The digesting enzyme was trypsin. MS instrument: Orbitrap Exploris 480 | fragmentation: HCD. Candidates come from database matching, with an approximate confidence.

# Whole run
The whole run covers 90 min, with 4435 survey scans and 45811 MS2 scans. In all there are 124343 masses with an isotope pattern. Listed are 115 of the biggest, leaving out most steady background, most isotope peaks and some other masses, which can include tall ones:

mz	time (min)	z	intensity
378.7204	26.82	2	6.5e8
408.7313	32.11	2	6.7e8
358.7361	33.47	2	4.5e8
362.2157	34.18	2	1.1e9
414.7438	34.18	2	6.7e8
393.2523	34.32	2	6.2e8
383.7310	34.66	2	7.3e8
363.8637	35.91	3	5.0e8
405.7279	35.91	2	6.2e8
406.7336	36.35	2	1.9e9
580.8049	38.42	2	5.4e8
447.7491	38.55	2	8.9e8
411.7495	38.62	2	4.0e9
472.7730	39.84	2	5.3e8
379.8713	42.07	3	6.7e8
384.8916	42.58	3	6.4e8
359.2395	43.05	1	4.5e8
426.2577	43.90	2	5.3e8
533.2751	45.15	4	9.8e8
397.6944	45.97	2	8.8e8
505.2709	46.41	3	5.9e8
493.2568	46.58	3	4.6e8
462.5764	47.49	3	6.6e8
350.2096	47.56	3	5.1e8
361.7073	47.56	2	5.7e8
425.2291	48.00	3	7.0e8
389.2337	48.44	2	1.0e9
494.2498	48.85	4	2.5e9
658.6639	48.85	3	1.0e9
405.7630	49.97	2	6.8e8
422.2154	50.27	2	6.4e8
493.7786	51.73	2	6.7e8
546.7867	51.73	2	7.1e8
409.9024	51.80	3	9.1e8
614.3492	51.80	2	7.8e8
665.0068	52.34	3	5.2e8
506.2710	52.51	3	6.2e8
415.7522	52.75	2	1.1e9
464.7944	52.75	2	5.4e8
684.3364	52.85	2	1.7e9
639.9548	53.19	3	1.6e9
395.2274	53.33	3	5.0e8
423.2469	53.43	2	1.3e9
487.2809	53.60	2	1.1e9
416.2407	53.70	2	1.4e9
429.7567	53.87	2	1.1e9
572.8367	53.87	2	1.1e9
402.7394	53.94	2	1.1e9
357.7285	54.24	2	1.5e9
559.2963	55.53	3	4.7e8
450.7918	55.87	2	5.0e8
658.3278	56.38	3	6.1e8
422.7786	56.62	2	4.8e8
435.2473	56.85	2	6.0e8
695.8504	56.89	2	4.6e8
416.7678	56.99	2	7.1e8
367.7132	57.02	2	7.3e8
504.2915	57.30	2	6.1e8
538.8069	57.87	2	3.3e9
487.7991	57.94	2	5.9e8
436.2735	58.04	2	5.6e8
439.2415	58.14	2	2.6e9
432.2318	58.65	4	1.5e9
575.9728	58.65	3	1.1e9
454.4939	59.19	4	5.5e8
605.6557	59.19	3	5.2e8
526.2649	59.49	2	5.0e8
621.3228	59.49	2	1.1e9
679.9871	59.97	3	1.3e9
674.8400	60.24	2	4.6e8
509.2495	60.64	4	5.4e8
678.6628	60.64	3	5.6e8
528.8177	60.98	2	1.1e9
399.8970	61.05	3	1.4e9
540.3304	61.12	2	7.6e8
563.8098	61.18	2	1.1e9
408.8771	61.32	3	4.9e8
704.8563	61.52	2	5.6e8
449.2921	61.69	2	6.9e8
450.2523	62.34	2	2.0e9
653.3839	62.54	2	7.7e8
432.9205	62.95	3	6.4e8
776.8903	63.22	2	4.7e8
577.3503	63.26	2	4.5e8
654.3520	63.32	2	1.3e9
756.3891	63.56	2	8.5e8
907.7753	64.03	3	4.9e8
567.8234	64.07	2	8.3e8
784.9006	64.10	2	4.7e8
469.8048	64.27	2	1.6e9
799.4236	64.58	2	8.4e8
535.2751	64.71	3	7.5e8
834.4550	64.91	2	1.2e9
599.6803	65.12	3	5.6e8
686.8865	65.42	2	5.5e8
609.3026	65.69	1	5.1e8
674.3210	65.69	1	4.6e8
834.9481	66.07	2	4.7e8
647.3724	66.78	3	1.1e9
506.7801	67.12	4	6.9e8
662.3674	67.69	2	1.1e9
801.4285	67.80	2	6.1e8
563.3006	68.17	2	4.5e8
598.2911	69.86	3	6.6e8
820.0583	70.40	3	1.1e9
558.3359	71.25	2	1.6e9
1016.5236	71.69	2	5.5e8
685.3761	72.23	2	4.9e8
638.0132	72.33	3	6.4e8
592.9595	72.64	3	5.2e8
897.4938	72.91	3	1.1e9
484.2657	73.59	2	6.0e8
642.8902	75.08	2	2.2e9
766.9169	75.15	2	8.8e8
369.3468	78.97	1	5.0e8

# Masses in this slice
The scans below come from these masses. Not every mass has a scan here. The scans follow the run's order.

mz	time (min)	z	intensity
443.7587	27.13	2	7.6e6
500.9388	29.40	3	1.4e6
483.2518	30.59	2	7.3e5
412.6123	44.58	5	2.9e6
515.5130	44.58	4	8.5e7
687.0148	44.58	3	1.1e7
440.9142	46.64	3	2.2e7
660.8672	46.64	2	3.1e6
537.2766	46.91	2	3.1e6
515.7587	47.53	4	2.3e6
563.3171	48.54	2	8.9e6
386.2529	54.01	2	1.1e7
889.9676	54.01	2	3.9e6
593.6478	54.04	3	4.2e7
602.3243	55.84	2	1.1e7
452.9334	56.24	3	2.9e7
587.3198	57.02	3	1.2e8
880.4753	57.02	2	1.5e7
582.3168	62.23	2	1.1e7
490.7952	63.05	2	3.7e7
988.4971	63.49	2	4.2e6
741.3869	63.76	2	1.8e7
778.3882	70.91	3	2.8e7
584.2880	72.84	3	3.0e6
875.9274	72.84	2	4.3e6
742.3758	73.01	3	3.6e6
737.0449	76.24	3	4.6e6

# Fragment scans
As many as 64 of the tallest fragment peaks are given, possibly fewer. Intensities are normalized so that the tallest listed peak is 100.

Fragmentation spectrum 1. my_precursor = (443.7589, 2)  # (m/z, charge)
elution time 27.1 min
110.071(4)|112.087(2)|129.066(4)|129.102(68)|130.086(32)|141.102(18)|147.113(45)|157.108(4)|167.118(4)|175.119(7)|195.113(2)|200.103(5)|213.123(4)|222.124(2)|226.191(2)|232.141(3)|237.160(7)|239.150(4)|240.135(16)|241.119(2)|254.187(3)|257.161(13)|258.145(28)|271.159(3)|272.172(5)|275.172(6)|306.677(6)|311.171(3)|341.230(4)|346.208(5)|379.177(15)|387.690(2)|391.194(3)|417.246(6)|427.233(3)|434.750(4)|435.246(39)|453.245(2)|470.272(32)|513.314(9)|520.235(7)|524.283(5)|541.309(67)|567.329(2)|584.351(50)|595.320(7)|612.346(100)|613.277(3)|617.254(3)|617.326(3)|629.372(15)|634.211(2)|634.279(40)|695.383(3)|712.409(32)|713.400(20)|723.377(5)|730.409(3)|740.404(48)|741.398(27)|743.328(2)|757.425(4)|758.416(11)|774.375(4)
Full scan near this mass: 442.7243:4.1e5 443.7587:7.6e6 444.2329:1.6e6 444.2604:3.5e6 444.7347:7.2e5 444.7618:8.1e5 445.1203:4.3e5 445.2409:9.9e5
Assigned peaks:
147.113	y1 +K
275.172	y2 +Q
346.208	y3 +A
417.246	y4 +A
617.326	y6 +AE
730.409	y7 +I
341.230	b3 +RIA
470.272	b4 +E
541.309	b5 +A
271.159	b5++
612.346	b6 +A
306.677	b6++
740.404	b7 +Q
129.102	y1-H2O
130.086	y1-NH3
257.161	y2-H2O
258.145	y2-NH3
453.245	b4-NH3
524.283	b5-NH3
595.320	b6-NH3
723.377	b7-NH3
513.314	a5
584.351	a6
712.409	a7
434.750	precursor-H2O++
435.246	precursor-NH3++
200.103	internal-AQ
112.087	R-NH3 immonium
Assignment: RIAEAAQK (99%)

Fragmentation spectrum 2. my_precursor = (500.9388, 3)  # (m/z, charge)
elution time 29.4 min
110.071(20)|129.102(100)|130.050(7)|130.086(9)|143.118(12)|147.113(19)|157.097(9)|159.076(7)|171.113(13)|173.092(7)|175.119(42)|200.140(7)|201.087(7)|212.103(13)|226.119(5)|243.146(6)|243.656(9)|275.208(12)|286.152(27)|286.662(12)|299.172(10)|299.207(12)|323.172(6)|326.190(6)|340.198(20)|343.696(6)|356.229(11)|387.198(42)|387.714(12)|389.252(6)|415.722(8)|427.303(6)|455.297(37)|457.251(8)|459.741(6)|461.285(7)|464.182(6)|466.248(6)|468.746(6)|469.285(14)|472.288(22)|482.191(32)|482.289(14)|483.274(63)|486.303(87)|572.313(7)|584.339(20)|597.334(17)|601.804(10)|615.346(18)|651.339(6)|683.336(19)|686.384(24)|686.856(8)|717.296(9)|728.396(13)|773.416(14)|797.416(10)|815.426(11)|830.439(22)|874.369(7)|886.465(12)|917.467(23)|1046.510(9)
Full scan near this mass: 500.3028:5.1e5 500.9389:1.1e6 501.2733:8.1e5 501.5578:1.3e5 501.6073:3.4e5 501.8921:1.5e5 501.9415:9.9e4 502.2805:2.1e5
Assigned peaks:
147.113	y1 +K
275.208	y2 +K
389.252	y3 +N
486.303	y4 +P
243.656	y4++
615.346	y5 +E
686.384	y6 +A
343.696	y6++
773.416	y7 +S
830.439	y8 +G
415.722	y8++
917.467	y9 +S
1046.510	y10 +E
601.804	y12++ +GV
651.339	y13++ +V
686.856	y14++ +A
200.140	b2 +KA
299.207	b3 +V
356.229	b4 +G
455.297	b5 +V
584.339	b6 +E
728.396	b8 +SG
815.426	b9 +S
886.465	b10 +A
129.102	y1-H2O
130.086	y1-NH3
597.334	y5-H2O
299.172	y5-H2O++
797.416	b9-H2O
427.303	a5
143.118	internal-AV-CO
157.097	internal-VG
159.076	internal-SA
171.113	internal-AV
173.092	internal-AE-CO
201.087	internal-AE
212.103	internal-PN
243.146	internal-NK
340.198	internal-PNK
Assignment: KAVGVESGSAEPNKK (99%)

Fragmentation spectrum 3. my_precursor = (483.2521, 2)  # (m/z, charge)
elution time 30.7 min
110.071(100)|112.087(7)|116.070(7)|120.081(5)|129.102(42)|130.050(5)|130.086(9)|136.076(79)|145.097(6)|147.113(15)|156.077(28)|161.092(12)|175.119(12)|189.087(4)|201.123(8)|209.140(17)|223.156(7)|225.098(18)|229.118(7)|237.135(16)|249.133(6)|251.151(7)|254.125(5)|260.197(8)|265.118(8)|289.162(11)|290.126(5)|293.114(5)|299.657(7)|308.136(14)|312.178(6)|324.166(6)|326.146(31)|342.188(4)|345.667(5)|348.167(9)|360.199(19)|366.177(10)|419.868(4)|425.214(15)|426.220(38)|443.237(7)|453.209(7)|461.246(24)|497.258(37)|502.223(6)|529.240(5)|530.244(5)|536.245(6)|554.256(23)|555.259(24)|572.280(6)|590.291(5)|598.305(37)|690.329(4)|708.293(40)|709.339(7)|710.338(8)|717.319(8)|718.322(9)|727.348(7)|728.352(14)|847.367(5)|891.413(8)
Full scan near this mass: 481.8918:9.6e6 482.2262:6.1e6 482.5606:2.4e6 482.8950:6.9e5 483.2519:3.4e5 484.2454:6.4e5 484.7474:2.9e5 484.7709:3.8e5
Assigned peaks: no assignments
Assignment: none found

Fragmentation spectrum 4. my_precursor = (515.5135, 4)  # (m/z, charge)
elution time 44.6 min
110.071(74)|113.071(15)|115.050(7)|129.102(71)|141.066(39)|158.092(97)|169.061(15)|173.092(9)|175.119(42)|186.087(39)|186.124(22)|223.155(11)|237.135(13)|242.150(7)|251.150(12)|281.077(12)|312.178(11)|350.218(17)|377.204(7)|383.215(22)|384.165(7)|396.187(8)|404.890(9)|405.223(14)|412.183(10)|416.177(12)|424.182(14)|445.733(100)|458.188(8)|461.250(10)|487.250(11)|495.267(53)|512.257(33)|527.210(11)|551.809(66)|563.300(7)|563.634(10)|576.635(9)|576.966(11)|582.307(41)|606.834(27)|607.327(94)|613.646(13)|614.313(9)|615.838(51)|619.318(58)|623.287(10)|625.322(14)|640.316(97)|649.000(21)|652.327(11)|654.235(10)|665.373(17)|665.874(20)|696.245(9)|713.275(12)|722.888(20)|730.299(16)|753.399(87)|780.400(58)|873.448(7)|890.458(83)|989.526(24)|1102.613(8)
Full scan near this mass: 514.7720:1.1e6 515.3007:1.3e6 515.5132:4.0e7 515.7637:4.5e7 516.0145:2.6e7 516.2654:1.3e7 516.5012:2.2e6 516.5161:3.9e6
Assigned peaks:
175.119	y1 +R
312.178	y2 +H
383.215	y3 +A
512.257	y4 +E
640.316	y5 +Q
753.399	y6 +I
377.204	y6++
890.458	y7 +H
445.733	y7++
989.526	y8 +V
495.267	y8++
1102.613	y9 +L
551.809	y9++
615.838	y10++ +Q
665.373	y11++ +V
722.888	y12++ +D
780.400	y13++ +D
563.300	y14+++ +K
582.307	y15+++ +G
625.322	y16+++ +E
649.000	y17+++ +A
186.087	b2 +NA
730.299	b7
623.287	y5-NH3
606.834	y10-H2O++
607.327	y10-NH3++
169.061	b2-NH3
713.275	b7-NH3
158.092	a2
186.124	internal-GK
223.155	internal-HI-CO
237.135	internal-VH
242.150	internal-QL
251.150	internal-HI
350.218	internal-LVH
416.177	internal-GKDD
458.188	internal-DDVQ
110.071	H immonium
563.634	y14+++ isotope
665.874	y11++ isotope
Assignment: NAEGKDDVQLVHIQEAHR (99%)

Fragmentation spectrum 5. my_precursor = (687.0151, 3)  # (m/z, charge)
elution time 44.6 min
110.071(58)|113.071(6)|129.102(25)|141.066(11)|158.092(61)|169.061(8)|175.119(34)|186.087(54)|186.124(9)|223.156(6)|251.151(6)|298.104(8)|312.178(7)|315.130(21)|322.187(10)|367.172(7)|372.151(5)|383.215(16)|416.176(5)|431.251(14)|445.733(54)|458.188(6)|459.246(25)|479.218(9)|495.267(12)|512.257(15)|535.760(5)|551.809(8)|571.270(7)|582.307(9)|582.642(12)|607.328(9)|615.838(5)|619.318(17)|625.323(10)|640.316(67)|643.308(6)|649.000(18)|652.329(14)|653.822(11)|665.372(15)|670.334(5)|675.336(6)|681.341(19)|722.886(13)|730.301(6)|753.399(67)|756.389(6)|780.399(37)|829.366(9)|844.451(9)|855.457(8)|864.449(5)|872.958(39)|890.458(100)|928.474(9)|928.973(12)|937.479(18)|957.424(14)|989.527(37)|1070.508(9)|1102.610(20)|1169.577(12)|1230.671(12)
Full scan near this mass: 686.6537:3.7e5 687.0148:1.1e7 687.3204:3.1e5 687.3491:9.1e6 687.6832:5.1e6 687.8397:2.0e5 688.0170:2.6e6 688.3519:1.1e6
The same neutral mass as scan 4, in a different charge state and at about the same time. The peaks in common include that scan's y9++, y10++, y11++, y12++, y13++, y15+++, y16+++ and y17+++.
Assigned peaks:
175.119	y1 +R
312.178	y2 +H
383.215	y3 +A
512.257	y4 +E
640.316	y5 +Q
753.399	y6 +I
890.458	y7 +H
445.733	y7++
989.527	y8 +V
495.267	y8++
1102.610	y9 +L
551.809	y9++
1230.671	y10 +Q
615.838	y10++
665.372	y11++ +V
722.886	y12++ +D
780.399	y13++ +D
844.451	y14++ +K
872.958	y15++ +G
582.307	y15+++
937.479	y16++ +E
625.323	y16+++
649.000	y17+++ +A
186.087	b2 +NA
315.130	b3 +E
372.151	b4 +G
730.301	b7 +KDD
829.366	b8 +V
957.424	b9 +Q
479.218	b9++
1070.508	b10 +L
535.760	b10++
1169.577	b11 +V
653.822	b12++ +H
607.328	y10-NH3++
864.449	y15-NH3++
928.474	y16-H2O++
928.973	y16-NH3++
169.061	b2-NH3
298.104	b3-NH3
158.092	a2
681.341	precursor-NH3+++
186.124	internal-GK
223.156	internal-HI-CO
251.151	internal-HI
416.176	internal-GKDD
458.188	internal-DDVQ
110.071	H immonium
582.642	y15+++ isotope
Assignment: NAEGKDDVQLVHIQEAHR (99%)

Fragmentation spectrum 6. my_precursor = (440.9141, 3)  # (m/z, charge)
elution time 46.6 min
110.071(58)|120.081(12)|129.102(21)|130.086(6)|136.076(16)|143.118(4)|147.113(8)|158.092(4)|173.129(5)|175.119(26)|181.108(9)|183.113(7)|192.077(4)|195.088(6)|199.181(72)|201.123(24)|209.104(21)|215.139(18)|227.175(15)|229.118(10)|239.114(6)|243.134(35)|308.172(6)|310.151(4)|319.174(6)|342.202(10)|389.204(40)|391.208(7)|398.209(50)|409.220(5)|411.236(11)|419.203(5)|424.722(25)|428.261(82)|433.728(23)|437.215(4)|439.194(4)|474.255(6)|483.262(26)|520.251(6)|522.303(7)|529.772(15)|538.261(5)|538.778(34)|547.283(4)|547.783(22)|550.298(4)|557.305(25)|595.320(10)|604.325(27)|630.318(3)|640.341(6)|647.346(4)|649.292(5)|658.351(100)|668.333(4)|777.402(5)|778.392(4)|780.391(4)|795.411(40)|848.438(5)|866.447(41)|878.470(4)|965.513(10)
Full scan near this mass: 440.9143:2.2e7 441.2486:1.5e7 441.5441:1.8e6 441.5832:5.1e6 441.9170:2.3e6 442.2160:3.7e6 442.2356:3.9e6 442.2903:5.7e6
Assigned peaks:
175.119	y1 +R
428.261	y4 +PGV
557.305	y5 +E
658.351	y6 +T
795.411	y7 +H
398.209	y7++
866.447	y8 +A
433.728	y8++
965.513	y9 +V
483.262	y9++
547.783	y10++ +E
604.325	y11++ +L
227.175	b2 +IL
158.092	y1-NH3
411.236	y4-NH3
640.341	y6-H2O
777.402	y7-H2O
389.204	y7-H2O++
848.438	y8-H2O
424.722	y8-H2O++
474.255	y9-H2O++
538.778	y10-H2O++
595.320	y11-H2O++
199.181	a2
181.108	internal-AH-CO
201.123	internal-EV-CO
209.104	internal-AH
215.139	internal-LE-CO
229.118	internal-EV
239.114	internal-HT
243.134	internal-LE
308.172	internal-VAH
310.151	internal-AHT
342.202	internal-LEV
409.220	internal-VAHT
437.215	internal-EVAH
439.194	internal-AHTE
110.071	H immonium
Assignment: ILEVAHTEPGVR (99%)

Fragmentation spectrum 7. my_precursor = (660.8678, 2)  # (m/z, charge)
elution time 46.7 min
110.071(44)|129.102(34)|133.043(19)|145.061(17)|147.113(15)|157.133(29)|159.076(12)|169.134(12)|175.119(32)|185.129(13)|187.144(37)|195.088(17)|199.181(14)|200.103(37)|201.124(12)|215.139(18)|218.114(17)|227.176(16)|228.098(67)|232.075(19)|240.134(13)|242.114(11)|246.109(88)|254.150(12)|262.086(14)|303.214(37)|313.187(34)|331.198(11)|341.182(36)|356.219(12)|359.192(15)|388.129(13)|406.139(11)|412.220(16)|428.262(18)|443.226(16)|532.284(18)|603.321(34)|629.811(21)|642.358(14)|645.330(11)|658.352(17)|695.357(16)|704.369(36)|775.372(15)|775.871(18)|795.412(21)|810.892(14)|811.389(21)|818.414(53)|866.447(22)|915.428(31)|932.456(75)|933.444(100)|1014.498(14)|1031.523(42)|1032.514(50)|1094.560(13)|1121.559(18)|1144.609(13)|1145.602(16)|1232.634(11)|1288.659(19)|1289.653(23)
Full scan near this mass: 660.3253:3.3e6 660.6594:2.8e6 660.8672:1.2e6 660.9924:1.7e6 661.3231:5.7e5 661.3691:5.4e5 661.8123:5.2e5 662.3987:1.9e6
Same neutral mass as scan 6, in a different charge state and at about the same time. The peaks in common include that scan's b2, y1, y4, y6, y7 and y8.
Assigned peaks:
175.119	y1 +R
428.262	y4 +PGV
658.352	y6 +TE
795.412	y7 +H
866.447	y8 +A
1094.560	y10 +EV
227.176	b2 +IL
356.219	b3 +E
199.181	a2
110.071	H immonium
Assignment: ILEVAHTEPGVR (90%)

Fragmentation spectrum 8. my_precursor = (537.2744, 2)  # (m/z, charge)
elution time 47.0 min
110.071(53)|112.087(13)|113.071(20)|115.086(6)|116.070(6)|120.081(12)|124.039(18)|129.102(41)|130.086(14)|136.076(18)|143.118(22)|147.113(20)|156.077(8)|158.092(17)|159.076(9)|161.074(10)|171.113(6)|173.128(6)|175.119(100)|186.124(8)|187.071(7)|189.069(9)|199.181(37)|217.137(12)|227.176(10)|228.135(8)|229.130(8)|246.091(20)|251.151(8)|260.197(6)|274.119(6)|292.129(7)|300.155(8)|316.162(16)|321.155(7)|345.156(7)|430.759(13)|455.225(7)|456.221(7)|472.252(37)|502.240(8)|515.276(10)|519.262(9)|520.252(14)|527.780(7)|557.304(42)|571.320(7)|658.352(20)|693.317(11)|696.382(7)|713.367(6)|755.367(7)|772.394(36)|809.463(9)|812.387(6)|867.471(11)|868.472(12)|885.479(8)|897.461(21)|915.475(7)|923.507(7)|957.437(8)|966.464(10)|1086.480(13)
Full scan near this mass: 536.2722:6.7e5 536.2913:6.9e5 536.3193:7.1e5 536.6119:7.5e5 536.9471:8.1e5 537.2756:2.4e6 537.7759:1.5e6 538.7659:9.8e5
Assigned peaks:
175.119	y1 +R
472.252	y4 +PAE
571.320	y5 +V
658.352	y6 +S
772.394	y7 +N
885.479	y8 +I
189.069	b2 +GM
158.092	y1-NH3
455.225	y4-NH3
755.367	y7-NH3
867.471	y8-H2O
161.074	a2
112.087	R-NH3 immonium
868.472	y8-H2O isotope
Assignment: GMINSVPAER (99%)

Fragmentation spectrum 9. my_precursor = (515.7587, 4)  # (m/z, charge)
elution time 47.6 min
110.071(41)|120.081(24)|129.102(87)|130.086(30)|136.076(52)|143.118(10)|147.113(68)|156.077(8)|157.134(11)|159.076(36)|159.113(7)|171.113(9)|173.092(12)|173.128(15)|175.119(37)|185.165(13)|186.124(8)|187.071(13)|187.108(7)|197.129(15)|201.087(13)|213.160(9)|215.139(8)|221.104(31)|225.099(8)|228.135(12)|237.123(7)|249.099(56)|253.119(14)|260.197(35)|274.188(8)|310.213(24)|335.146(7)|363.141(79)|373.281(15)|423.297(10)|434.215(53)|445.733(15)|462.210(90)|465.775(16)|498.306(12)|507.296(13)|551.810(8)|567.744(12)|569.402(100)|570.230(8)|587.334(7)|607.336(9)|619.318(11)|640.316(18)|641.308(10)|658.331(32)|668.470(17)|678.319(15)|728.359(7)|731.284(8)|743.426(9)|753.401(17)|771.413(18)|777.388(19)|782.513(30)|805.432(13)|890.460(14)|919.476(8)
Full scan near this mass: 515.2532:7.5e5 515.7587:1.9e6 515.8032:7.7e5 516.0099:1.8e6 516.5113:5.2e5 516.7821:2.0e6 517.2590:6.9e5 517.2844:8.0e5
Against scan 4, the neutral mass is about 0.98 Da heavier. The peaks in common include scan 4's y1, y5, y6, y7, y7++ and y9++. Moved by the same mass: that scan's b2 to 187.071, b7 to 731.284.
Assigned peaks:
175.119	y1 +R
640.316	y5
753.401	y6 +I
890.460	y7 +H
445.733	y7++
551.810	y9++ +LV
187.071	b2 +N[+0.9840]A
731.284	b7
159.076	a2
110.071	H immonium
Assignment: N[+0.9840]AEGKDDVQLVHIQEAHR (85%)

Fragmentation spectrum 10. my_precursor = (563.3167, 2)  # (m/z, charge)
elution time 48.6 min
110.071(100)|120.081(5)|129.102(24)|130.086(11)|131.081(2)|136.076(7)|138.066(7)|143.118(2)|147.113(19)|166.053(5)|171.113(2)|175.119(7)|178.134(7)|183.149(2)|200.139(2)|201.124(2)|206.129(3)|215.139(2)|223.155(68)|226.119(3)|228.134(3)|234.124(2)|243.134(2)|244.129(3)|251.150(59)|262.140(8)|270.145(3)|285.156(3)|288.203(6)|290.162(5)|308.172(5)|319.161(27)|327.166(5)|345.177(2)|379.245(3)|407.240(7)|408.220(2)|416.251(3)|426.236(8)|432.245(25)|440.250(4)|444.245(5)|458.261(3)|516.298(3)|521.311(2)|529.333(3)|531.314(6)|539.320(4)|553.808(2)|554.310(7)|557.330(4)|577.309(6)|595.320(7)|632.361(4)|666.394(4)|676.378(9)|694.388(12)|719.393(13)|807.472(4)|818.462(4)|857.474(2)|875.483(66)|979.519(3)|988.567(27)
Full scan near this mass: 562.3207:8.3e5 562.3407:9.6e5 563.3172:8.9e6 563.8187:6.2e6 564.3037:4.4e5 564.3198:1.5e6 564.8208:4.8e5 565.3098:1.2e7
Assigned peaks:
147.113	y1 +K
262.140	y2 +D
319.161	y3 +G
432.245	y4 +I
531.314	y5 +V
632.361	y6 +T
719.393	y7 +S
818.462	y8 +V
875.483	y9 +G
988.567	y10 +L
251.150	b2 +HL
308.172	b3 +G
407.240	b4 +V
595.320	b6 +ST
694.388	b7 +V
807.472	b8 +I
979.519	b10 +GD
129.102	y1-H2O
130.086	y1-NH3
244.129	y2-H2O
857.474	y9-H2O
290.162	b3-H2O
577.309	b6-H2O
676.378	b7-H2O
223.155	a2
379.245	a4
666.394	a7
554.310	precursor-H2O++
143.118	internal-LG-CO
171.113	internal-LG
201.124	internal-TV
345.177	internal-GVST
110.071	H immonium
Assignment: HLGVSTVIGDK (99%)

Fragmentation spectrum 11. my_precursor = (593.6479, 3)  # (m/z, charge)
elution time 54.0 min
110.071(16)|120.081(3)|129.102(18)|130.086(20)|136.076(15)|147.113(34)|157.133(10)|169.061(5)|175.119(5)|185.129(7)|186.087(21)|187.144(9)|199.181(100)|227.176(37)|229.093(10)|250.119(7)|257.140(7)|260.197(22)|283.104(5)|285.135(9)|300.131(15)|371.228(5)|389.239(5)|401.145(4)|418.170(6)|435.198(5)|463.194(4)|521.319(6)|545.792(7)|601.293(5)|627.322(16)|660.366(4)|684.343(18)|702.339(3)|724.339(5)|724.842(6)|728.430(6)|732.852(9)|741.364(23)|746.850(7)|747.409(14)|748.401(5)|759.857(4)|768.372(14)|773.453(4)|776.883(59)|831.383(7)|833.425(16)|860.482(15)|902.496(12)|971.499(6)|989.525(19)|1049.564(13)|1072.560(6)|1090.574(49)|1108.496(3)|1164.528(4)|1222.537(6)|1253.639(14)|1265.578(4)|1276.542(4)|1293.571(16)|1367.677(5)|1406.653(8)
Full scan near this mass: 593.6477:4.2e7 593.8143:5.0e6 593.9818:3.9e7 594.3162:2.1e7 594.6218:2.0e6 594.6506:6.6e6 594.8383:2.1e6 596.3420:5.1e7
Assigned peaks:
147.113	y1 +K
260.197	y2 +I
389.239	y3 +E
660.366	y5 +RD
860.482	y7 +LS
989.525	y8 +E
1090.574	y9 +T
545.792	y9++
1253.639	y10 +Y
627.322	y10++
1367.677	y11 +N
684.343	y11++
741.364	y12++ +N
776.883	y13++ +A
833.425	y14++ +L
227.176	b2 +LL
129.102	y1-H2O
130.086	y1-NH3
371.228	y3-H2O
1072.560	y9-H2O
732.852	y12-NH3++
768.372	y13-NH3++
199.181	a2
157.133	internal-LA-CO
185.129	internal-LA
186.087	internal-AN
229.093	internal-NN
300.131	internal-ANN
463.194	internal-ANNY
136.076	Y immonium
Assignment: LLANNYTELSRDEIK (99%)

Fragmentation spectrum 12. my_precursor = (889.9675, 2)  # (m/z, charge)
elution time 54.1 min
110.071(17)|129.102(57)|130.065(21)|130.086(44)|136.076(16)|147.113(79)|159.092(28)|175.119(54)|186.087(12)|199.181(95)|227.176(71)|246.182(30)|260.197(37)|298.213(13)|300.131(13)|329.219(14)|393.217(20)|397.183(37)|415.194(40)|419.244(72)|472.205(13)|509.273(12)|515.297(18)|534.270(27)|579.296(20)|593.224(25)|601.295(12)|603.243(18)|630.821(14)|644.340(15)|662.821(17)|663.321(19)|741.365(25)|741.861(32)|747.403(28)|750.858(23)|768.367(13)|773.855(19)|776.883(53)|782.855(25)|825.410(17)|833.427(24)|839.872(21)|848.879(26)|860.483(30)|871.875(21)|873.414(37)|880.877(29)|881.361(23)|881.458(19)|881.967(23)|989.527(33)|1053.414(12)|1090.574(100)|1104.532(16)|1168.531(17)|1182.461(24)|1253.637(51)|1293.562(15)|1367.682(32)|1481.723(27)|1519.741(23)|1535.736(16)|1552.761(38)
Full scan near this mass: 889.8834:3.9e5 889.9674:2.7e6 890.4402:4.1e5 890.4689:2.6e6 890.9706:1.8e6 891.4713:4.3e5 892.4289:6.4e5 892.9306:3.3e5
Same neutral mass as scan 11, in a different charge state and at about the same time. The peaks in common include scan 11's y7, y8, y9, y10, y11, y12++, y13++ and y14++.
Assigned peaks:
147.113	y1 +K
260.197	y2 +I
747.403	y6
860.483	y7 +L
989.527	y8 +E
1090.574	y9 +T
1253.637	y10 +Y
1367.682	y11 +N
1481.723	y12 +N
741.365	y12++
1552.761	y13 +A
776.883	y13++
833.427	y14++ +L
227.176	b2 +LL
298.213	b3 +A
1519.741	b13
129.102	y1-H2O
130.086	y1-NH3
1535.736	y13-NH3
768.367	y13-NH3++
509.273	b5-NH3
199.181	a2
881.458	precursor-NH3++
186.087	internal-AN
300.131	internal-ANN
136.076	Y immonium
741.861	y12++ isotope
881.967	precursor-NH3++ isotope
Assignment: LLANNYTELSRDEIK (99%)

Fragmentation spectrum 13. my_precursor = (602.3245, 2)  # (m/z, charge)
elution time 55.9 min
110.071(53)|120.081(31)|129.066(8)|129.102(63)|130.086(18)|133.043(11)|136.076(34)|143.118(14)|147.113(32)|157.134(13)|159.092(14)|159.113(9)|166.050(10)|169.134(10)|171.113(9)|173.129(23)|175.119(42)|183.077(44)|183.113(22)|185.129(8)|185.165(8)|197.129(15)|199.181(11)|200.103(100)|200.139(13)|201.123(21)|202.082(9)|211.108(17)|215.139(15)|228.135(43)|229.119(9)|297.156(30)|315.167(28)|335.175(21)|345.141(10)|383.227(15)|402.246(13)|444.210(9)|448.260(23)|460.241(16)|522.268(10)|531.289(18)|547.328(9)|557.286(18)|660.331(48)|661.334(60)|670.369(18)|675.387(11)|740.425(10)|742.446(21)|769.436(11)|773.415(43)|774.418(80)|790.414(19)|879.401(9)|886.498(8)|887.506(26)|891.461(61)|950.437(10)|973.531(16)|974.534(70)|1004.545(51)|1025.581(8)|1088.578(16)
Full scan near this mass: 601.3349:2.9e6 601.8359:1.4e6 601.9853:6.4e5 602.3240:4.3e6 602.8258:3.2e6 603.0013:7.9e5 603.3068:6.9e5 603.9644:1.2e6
Assigned peaks:
147.113	y1 +K
335.175	y3 +GM
448.260	y4 +L
547.328	y5 +V
675.387	y6 +Q
790.414	y7 +D
891.461	y8 +T
1004.545	y9 +I
200.103	b2 +AQ
129.102	y1-H2O
130.086	y1-NH3
183.077	b2-NH3
345.141	internal-TDQ
444.210	internal-TDQV
Assignment: AQITDQVLGMK (99%)

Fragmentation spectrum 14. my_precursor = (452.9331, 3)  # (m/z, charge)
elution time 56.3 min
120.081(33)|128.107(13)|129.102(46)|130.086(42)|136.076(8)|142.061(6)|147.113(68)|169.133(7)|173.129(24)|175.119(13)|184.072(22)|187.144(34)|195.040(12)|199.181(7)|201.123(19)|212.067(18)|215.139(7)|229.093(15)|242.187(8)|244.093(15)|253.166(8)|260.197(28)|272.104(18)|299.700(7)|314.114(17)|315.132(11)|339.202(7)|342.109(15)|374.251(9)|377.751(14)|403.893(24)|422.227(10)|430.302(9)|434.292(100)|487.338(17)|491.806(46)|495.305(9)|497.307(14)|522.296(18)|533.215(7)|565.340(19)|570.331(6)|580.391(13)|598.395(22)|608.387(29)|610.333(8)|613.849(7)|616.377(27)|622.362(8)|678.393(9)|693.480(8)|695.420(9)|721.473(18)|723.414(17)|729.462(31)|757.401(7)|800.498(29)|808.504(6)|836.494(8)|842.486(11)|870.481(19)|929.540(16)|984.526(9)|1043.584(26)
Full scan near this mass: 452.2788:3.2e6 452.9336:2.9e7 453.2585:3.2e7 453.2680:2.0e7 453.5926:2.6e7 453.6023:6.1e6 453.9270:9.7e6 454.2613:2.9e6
Assigned peaks:
175.119	y1 +R
374.251	y3 +AK
487.338	y4 +I
616.377	y5 +E
729.462	y6 +I
800.498	y7 +A
929.540	y8 +E
1043.584	y9 +N
522.296	y9++
201.123	b2 +VT
173.129	a2
315.132	internal-NEA
Assignment: VTINEAIEIAKR (60%) / VTLNEAIEIAKR (40%)
Mass alone cannot separate the I and L versions.

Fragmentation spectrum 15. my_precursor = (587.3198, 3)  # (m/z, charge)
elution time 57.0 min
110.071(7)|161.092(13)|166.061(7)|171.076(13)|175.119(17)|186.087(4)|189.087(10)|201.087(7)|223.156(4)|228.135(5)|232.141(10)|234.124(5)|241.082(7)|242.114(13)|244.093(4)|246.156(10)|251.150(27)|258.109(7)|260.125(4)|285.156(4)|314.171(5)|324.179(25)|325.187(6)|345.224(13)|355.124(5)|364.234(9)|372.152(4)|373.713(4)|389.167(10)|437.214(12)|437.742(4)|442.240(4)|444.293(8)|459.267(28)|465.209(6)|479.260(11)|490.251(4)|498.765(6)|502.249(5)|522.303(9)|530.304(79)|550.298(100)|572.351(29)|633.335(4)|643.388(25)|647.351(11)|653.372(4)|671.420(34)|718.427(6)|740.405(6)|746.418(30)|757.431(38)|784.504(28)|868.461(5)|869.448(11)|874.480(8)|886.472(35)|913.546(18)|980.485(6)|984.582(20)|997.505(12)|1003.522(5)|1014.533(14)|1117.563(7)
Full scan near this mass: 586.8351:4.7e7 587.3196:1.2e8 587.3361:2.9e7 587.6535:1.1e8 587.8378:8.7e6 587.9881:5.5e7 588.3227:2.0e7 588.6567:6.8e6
Assigned peaks:
175.119	y1 +R
246.156	y2 +A
345.224	y3 +V
459.267	y4 +N
530.304	y5 +A
643.388	y6 +L
757.431	y7 +N
886.472	y8 +E
1014.533	y9 +Q
251.150	b2 +IH
364.234	b3 +L
479.260	b4 +D
550.298	b5 +A
647.351	b6 +P
324.179	b6++
746.418	b7 +V
373.713	b7++
874.480	b8 +Q
437.742	b8++
1003.522	b9 +E
1117.563	b10 +N
442.240	y4-NH3
740.405	y7-NH3
868.461	y8-H2O
869.448	y8-NH3
997.505	y9-NH3
498.765	y9-H2O++
223.156	a2
522.303	a5
718.427	a7
186.087	internal-AN
228.135	internal-VQ
244.093	internal-EN
258.109	internal-QE
285.156	internal-ANV
325.187	internal-PVQ
372.152	internal-QEN
437.214	internal-HLDA
110.071	H immonium
Assignment: IHLDAPVQENLANVAR (99%)
Looks chimeric with: TSAELVQVIGR/2 at m/z 586.84, with b2 189.087, y2 232.141, b3 260.125, b4 389.167, y4 444.293, b5 502.249, y5 572.351, y6 671.420, y7 784.504, y8 913.546, y9 984.582

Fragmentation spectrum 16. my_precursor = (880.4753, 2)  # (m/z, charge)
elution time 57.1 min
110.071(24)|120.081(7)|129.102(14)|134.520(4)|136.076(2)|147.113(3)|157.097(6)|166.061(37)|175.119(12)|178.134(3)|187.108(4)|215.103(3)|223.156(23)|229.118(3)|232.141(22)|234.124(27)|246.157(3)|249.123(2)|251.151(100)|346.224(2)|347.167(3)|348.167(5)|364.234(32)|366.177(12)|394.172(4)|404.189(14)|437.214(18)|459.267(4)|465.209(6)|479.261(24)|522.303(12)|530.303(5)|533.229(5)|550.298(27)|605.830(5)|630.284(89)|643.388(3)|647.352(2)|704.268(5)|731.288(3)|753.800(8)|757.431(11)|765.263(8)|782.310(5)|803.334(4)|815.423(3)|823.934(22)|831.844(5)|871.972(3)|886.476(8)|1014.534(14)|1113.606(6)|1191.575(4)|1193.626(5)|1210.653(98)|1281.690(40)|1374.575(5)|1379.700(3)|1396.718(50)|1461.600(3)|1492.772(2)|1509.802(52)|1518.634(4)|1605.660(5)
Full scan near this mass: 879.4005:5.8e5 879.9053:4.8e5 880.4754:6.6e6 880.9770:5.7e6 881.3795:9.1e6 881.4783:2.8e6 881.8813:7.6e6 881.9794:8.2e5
The same neutral mass as scan 15, at another charge and at about the same time. Shared peaks include that scan's y1, y2, y4, y5, y6, y7, y8 and y9.
Assigned peaks:
175.119	y1 +R
246.157	y2 +A
459.267	y4 +NV
530.303	y5 +A
643.388	y6 +L
757.431	y7 +N
886.476	y8 +E
1014.534	y9 +Q
1113.606	y10 +V
1210.653	y11 +P
605.830	y11++
1281.690	y12 +A
1396.718	y13 +D
1509.802	y14 +L
823.934	y15++ +H
251.151	b2 +IH
364.234	b3 +L
479.261	b4 +D
550.298	b5 +A
647.352	b6 +P
1193.626	y11-NH3
1379.700	y13-NH3
1492.772	y14-NH3
815.423	y15-NH3++
346.224	b3-H2O
223.156	a2
522.303	a5
229.118	internal-LD
366.177	internal-HLD
437.214	internal-HLDA
110.071	H immonium
Assignment: IHLDAPVQENLANVAR (99%)

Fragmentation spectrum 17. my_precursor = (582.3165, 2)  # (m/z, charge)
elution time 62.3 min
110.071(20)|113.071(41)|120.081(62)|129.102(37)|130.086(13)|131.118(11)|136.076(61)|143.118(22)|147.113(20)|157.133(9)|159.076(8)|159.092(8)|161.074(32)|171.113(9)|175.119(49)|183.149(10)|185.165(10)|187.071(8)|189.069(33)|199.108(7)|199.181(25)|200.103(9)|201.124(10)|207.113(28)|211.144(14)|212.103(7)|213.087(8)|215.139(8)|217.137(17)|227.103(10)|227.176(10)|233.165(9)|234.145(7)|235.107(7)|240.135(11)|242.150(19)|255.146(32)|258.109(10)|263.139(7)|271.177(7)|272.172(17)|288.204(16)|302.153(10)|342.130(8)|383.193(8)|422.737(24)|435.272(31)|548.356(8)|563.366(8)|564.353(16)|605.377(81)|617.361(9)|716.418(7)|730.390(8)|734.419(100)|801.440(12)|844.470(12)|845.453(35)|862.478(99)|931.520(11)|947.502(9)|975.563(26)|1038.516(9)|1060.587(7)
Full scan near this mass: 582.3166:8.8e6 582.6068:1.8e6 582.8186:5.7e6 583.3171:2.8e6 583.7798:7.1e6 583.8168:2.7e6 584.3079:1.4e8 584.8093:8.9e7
Assigned peaks:
175.119	y1 +R
288.204	y2 +I
435.272	y3 +F
548.356	y4 +I
605.377	y5 +G
734.419	y6 +E
862.478	y7 +Q
975.563	y8 +I
189.069	b2 +GM
302.153	b3 +I
271.177	y2-NH3
844.470	y7-H2O
845.453	y7-NH3
422.737	y7-H2O++
161.074	a2
143.118	internal-GI-CO
159.076	internal-EG-CO
171.113	internal-GI
187.071	internal-EG
242.150	internal-IQ
258.109	internal-QE
120.081	F immonium
Assignment: GMIQEGIFIR (99%)

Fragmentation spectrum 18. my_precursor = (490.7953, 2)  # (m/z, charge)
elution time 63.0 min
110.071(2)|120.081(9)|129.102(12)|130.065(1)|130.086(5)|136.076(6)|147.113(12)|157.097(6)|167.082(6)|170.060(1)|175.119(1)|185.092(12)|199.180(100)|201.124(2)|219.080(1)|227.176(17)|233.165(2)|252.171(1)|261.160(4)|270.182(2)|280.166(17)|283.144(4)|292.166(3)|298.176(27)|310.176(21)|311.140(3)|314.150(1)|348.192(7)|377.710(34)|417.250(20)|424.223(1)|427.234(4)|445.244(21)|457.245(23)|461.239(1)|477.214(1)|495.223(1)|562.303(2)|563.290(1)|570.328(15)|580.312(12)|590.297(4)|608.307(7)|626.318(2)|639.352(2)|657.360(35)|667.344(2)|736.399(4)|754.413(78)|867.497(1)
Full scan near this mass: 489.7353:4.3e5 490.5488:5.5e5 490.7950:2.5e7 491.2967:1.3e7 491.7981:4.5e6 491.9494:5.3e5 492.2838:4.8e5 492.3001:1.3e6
Assigned peaks:
147.113	y1 +K
310.176	y2 +Y
457.245	y3 +F
570.328	y4 +L
657.360	y5 +S
754.413	y6 +P
377.710	y6++
867.497	y7 +I
227.176	b2 +II
129.102	y1-H2O
130.086	y1-NH3
292.166	y2-H2O
639.352	y5-H2O
736.399	y6-H2O
199.180	a2
157.097	internal-PS-CO
167.082	internal-PS-H2O
185.092	internal-PS
201.124	internal-SL
233.165	internal-LF-CO
261.160	internal-LF
280.166	internal-IPS-H2O
283.144	internal-FY-CO
298.176	internal-IPS
311.140	internal-FY
348.192	internal-SLF
424.223	internal-LFY
445.244	internal-PSLF
608.307	internal-PSLFY
120.081	F immonium
136.076	Y immonium
Assignment: IIPSLFYK (99%)

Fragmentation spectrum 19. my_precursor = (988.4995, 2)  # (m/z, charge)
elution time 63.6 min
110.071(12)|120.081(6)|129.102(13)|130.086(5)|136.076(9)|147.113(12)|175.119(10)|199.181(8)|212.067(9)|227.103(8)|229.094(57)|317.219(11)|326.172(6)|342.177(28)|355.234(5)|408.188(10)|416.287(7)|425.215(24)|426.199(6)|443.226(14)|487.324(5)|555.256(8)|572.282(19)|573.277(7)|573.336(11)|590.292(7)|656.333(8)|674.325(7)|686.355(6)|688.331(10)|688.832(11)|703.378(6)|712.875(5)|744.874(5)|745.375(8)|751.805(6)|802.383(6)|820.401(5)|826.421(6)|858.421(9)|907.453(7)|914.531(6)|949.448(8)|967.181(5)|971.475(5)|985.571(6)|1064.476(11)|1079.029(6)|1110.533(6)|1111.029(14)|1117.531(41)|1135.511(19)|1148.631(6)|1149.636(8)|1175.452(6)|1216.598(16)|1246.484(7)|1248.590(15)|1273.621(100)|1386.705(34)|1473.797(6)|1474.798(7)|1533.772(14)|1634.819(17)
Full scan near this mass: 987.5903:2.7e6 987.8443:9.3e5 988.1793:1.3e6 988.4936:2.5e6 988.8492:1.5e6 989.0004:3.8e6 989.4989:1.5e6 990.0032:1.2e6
Assigned peaks:
175.119	y1 +R
573.336	y5
820.401	y7 +SC[+57.0215]
1117.531	y10 +EPA
1216.598	y11 +V
1273.621	y12 +G
1386.705	y13 +I
1533.772	y14 +F
1634.819	y15 +T
229.094	b2 +NN
342.177	b3 +I
443.226	b4 +T
590.292	b5 +F
703.378	b6 +I
802.383	y7-H2O
212.067	b2-NH3
425.215	b4-H2O
426.199	b4-NH3
572.282	b5-H2O
686.355	b6-NH3
971.475	b9-NH3
227.103	internal-EP
326.172	internal-VEP
120.081	F immonium
Assignment: NNITFIGVEPASC[+57.0215]PSLTR (99%)

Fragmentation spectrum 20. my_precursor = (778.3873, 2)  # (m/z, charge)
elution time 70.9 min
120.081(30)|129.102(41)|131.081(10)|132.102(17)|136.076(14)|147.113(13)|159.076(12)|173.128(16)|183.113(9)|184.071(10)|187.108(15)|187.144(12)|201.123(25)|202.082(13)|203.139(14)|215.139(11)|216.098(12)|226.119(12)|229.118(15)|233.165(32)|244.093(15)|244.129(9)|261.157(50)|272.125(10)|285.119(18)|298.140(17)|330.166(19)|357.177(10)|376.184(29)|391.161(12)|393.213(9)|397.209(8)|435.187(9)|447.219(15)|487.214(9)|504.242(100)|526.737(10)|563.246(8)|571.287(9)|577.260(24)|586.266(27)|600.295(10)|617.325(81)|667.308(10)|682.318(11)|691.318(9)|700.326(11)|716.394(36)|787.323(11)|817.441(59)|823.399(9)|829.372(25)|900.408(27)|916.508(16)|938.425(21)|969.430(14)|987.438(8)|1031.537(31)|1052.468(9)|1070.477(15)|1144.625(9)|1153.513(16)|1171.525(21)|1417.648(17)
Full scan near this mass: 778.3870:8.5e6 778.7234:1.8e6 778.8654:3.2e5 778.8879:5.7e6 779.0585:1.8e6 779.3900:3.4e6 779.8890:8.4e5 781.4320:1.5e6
Assigned peaks:
132.102	y1 +L
203.139	y2 +A
261.157	b2 +IF
376.184	b3 +D
504.242	b4 +Q
667.308	b5 +Y
823.399	b7 +GV
938.425	b8 +D
487.214	b4-NH3
233.165	a2
272.125	internal-GVD
330.166	internal-DIT
391.161	internal-FDQ
435.187	internal-YGVD
120.081	F immonium
136.076	Y immonium
Assignment: IFDQYGVDITNSAL (99%)

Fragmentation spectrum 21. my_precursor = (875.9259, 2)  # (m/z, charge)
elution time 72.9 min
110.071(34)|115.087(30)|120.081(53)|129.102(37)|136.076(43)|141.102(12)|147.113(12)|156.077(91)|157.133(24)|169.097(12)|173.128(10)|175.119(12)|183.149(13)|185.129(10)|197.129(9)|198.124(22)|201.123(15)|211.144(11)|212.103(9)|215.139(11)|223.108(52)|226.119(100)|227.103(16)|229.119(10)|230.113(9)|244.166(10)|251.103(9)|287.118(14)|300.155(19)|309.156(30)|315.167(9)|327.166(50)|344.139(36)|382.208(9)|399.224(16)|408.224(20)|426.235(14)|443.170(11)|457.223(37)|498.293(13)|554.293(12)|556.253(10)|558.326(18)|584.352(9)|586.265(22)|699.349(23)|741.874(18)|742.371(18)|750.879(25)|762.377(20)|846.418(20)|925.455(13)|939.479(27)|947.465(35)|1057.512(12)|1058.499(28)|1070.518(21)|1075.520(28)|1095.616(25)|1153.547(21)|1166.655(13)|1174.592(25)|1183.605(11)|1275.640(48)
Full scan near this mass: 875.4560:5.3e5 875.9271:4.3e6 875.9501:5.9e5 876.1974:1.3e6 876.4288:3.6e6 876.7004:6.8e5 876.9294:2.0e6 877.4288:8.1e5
Assigned peaks:
156.077	y1 +H
287.118	y2 +M
344.139	y3 +G
457.223	y4 +L
586.265	y5 +E
699.349	y6 +L
846.418	y7 +F
947.465	y8 +T
1075.520	y9 +Q
1174.592	y10 +V
1275.640	y11 +T
750.879	y13++ +PQ
251.103	b2 +SY
1057.512	y9-H2O
1058.499	y9-NH3
741.874	y13-H2O++
742.371	y13-NH3++
223.108	a2
173.128	internal-TV-CO
198.124	internal-PQ-CO
201.123	internal-TV
212.103	internal-QT-H2O
226.119	internal-PQ
230.113	internal-QT
300.155	internal-ELG
309.156	internal-PQT-H2O
327.166	internal-PQT
426.235	internal-PQTV
554.293	internal-PQTVQ
110.071	H immonium
120.081	F immonium
136.076	Y immonium
Assignment: SYPQTVQTFLELGMH (99%)

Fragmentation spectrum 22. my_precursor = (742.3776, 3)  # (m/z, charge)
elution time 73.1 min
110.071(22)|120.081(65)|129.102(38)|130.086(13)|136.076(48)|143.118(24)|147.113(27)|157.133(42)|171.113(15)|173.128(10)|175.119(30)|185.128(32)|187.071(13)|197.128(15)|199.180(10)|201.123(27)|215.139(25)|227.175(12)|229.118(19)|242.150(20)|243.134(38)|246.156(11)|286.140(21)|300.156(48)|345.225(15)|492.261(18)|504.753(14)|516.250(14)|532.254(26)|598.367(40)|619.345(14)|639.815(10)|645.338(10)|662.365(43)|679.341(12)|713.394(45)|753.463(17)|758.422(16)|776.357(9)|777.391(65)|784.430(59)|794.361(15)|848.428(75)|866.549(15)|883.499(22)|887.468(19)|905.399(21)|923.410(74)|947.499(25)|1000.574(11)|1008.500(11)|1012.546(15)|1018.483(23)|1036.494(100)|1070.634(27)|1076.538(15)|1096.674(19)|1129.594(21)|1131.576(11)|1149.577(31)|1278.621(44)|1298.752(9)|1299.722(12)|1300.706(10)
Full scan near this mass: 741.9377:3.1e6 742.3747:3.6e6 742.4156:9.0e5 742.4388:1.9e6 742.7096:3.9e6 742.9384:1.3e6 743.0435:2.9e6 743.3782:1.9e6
Assigned peaks:
175.119	y1 +R
246.156	y2 +A
345.225	y3 +V
492.261	y4 +M[+15.9949]
662.365	y6 +GL
777.391	y7 +D
848.428	y8 +A
947.499	y9 +V
1076.538	y10 +E
187.071	b2 +EG
300.156	b3 +I
679.341	b6 +EHL
794.361	b7 +D
923.410	b8 +E
1036.494	b9 +I
1149.577	b10 +L
1278.621	b11 +E
639.815	b11++
598.367	y6-CH4SO
645.338	y6-NH3
713.394	y7-CH4SO
784.430	y8-CH4SO
883.499	y9-CH4SO
1012.546	y10-CH4SO
776.357	b7-H2O
905.399	b8-H2O
1018.483	b9-H2O
1131.576	b10-H2O
1008.500	a9
143.118	internal-GI-CO
171.113	internal-GI
199.180	internal-IL-CO
201.123	internal-LD-CO
215.139	internal-IE-CO
227.175	internal-IL
229.118	internal-LD
243.134	internal-IE
286.140	internal-VAD
110.071	H immonium
Assignment: EGIEHLDEILEVADGLM[+15.9949]VAR (99%)

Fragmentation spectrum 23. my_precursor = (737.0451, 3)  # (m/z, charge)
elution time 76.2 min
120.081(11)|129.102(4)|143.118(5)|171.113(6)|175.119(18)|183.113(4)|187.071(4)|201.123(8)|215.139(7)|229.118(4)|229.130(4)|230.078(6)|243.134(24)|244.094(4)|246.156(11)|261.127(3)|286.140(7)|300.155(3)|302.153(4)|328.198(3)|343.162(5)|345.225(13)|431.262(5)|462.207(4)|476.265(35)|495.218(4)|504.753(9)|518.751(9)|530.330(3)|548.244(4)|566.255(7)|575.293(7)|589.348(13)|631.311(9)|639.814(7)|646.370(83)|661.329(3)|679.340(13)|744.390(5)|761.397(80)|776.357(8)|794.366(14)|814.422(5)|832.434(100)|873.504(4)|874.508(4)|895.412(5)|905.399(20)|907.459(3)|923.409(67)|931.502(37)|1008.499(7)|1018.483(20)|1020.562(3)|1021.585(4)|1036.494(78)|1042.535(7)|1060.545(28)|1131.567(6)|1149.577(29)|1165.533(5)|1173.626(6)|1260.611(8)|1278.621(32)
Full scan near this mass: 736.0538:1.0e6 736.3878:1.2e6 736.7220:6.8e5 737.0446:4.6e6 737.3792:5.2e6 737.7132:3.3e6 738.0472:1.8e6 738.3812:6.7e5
Relative to scan 22, the neutral mass is about 16.00 Da lighter. The peaks in common include scan 22's b8, b9, b10, b11, b11++, y1, y2 and y3. Shifted by that mass: scan 22's y4 to 476.265, y6 to 646.370, y7 to 761.397, y8 to 832.434, y9 to 931.502.
Assigned peaks:
175.119	y1 +R
246.156	y2 +A
345.225	y3 +V
476.265	y4 +M
589.348	y5 +L
646.370	y6 +G
761.397	y7 +D
832.434	y8 +A
931.502	y9 +V
1060.545	y10 +E
1173.626	y11 +L
187.071	b2 +EG
300.155	b3 +I
566.255	b5 +EH
679.340	b6 +L
794.366	b7 +D
923.409	b8 +E
462.207	b8++
1036.494	b9 +I
518.751	b9++
1149.577	b10 +L
575.293	b10++
1278.621	b11 +E
639.814	b11++
229.130	y2-NH3
328.198	y3-NH3
814.422	y8-H2O
1042.535	y10-H2O
548.244	b5-H2O
661.329	b6-H2O
776.357	b7-H2O
905.399	b8-H2O
1018.483	b9-H2O
1131.567	b10-H2O
1260.611	b11-H2O
895.412	a8
1008.499	a9
143.118	internal-GI-CO
171.113	internal-GI
201.123	internal-LD-CO
215.139	internal-IE-CO
229.118	internal-LD
243.134	internal-IE
244.094	internal-ADG
286.140	internal-VAD
302.153	internal-GLM
343.162	internal-VADG
495.218	internal-EHLD
Assignment: EGIEHLDEILEVADGLMVAR (99%)
Looks chimeric with: M[+15.9949]LADLAINDAAAFTELVNVAK/3 at m/z 736.05, with b2 261.127, y4 431.262, y5 530.330, b6 631.311, b7 744.390, y8 873.504

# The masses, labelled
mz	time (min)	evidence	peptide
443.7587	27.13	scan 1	RIAEAAQK
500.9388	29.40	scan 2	KAVGVESGSAEPNKK
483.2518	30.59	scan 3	no label
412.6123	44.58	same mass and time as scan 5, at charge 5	NAEGKDDVQLVHIQEAHR
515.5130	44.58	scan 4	NAEGKDDVQLVHIQEAHR
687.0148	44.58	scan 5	NAEGKDDVQLVHIQEAHR
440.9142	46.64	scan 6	ILEVAHTEPGVR
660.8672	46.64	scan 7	ILEVAHTEPGVR
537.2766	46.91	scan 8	GMINSVPAER
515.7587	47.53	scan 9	N[+0.9840]AEGKDDVQLVHIQEAHR
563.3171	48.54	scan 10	HLGVSTVIGDK
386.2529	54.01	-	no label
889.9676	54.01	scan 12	LLANNYTELSRDEIK
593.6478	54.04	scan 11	LLANNYTELSRDEIK
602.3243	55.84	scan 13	AQITDQVLGMK
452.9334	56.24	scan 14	VTINEAIEIAKR (I or L uncertain)
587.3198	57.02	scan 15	IHLDAPVQENLANVAR
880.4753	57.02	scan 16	IHLDAPVQENLANVAR
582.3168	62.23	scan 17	GMIQEGIFIR
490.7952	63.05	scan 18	IIPSLFYK
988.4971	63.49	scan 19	NNITFIGVEPASC[+57.0215]PSLTR
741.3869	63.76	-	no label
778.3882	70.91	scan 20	IFDQYGVDITNSAL
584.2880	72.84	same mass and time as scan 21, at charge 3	SYPQTVQTFLELGMH
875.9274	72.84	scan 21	SYPQTVQTFLELGMH
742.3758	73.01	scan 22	EGIEHLDEILEVADGLM[+15.9949]VAR
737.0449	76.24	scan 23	EGIEHLDEILEVADGLMVAR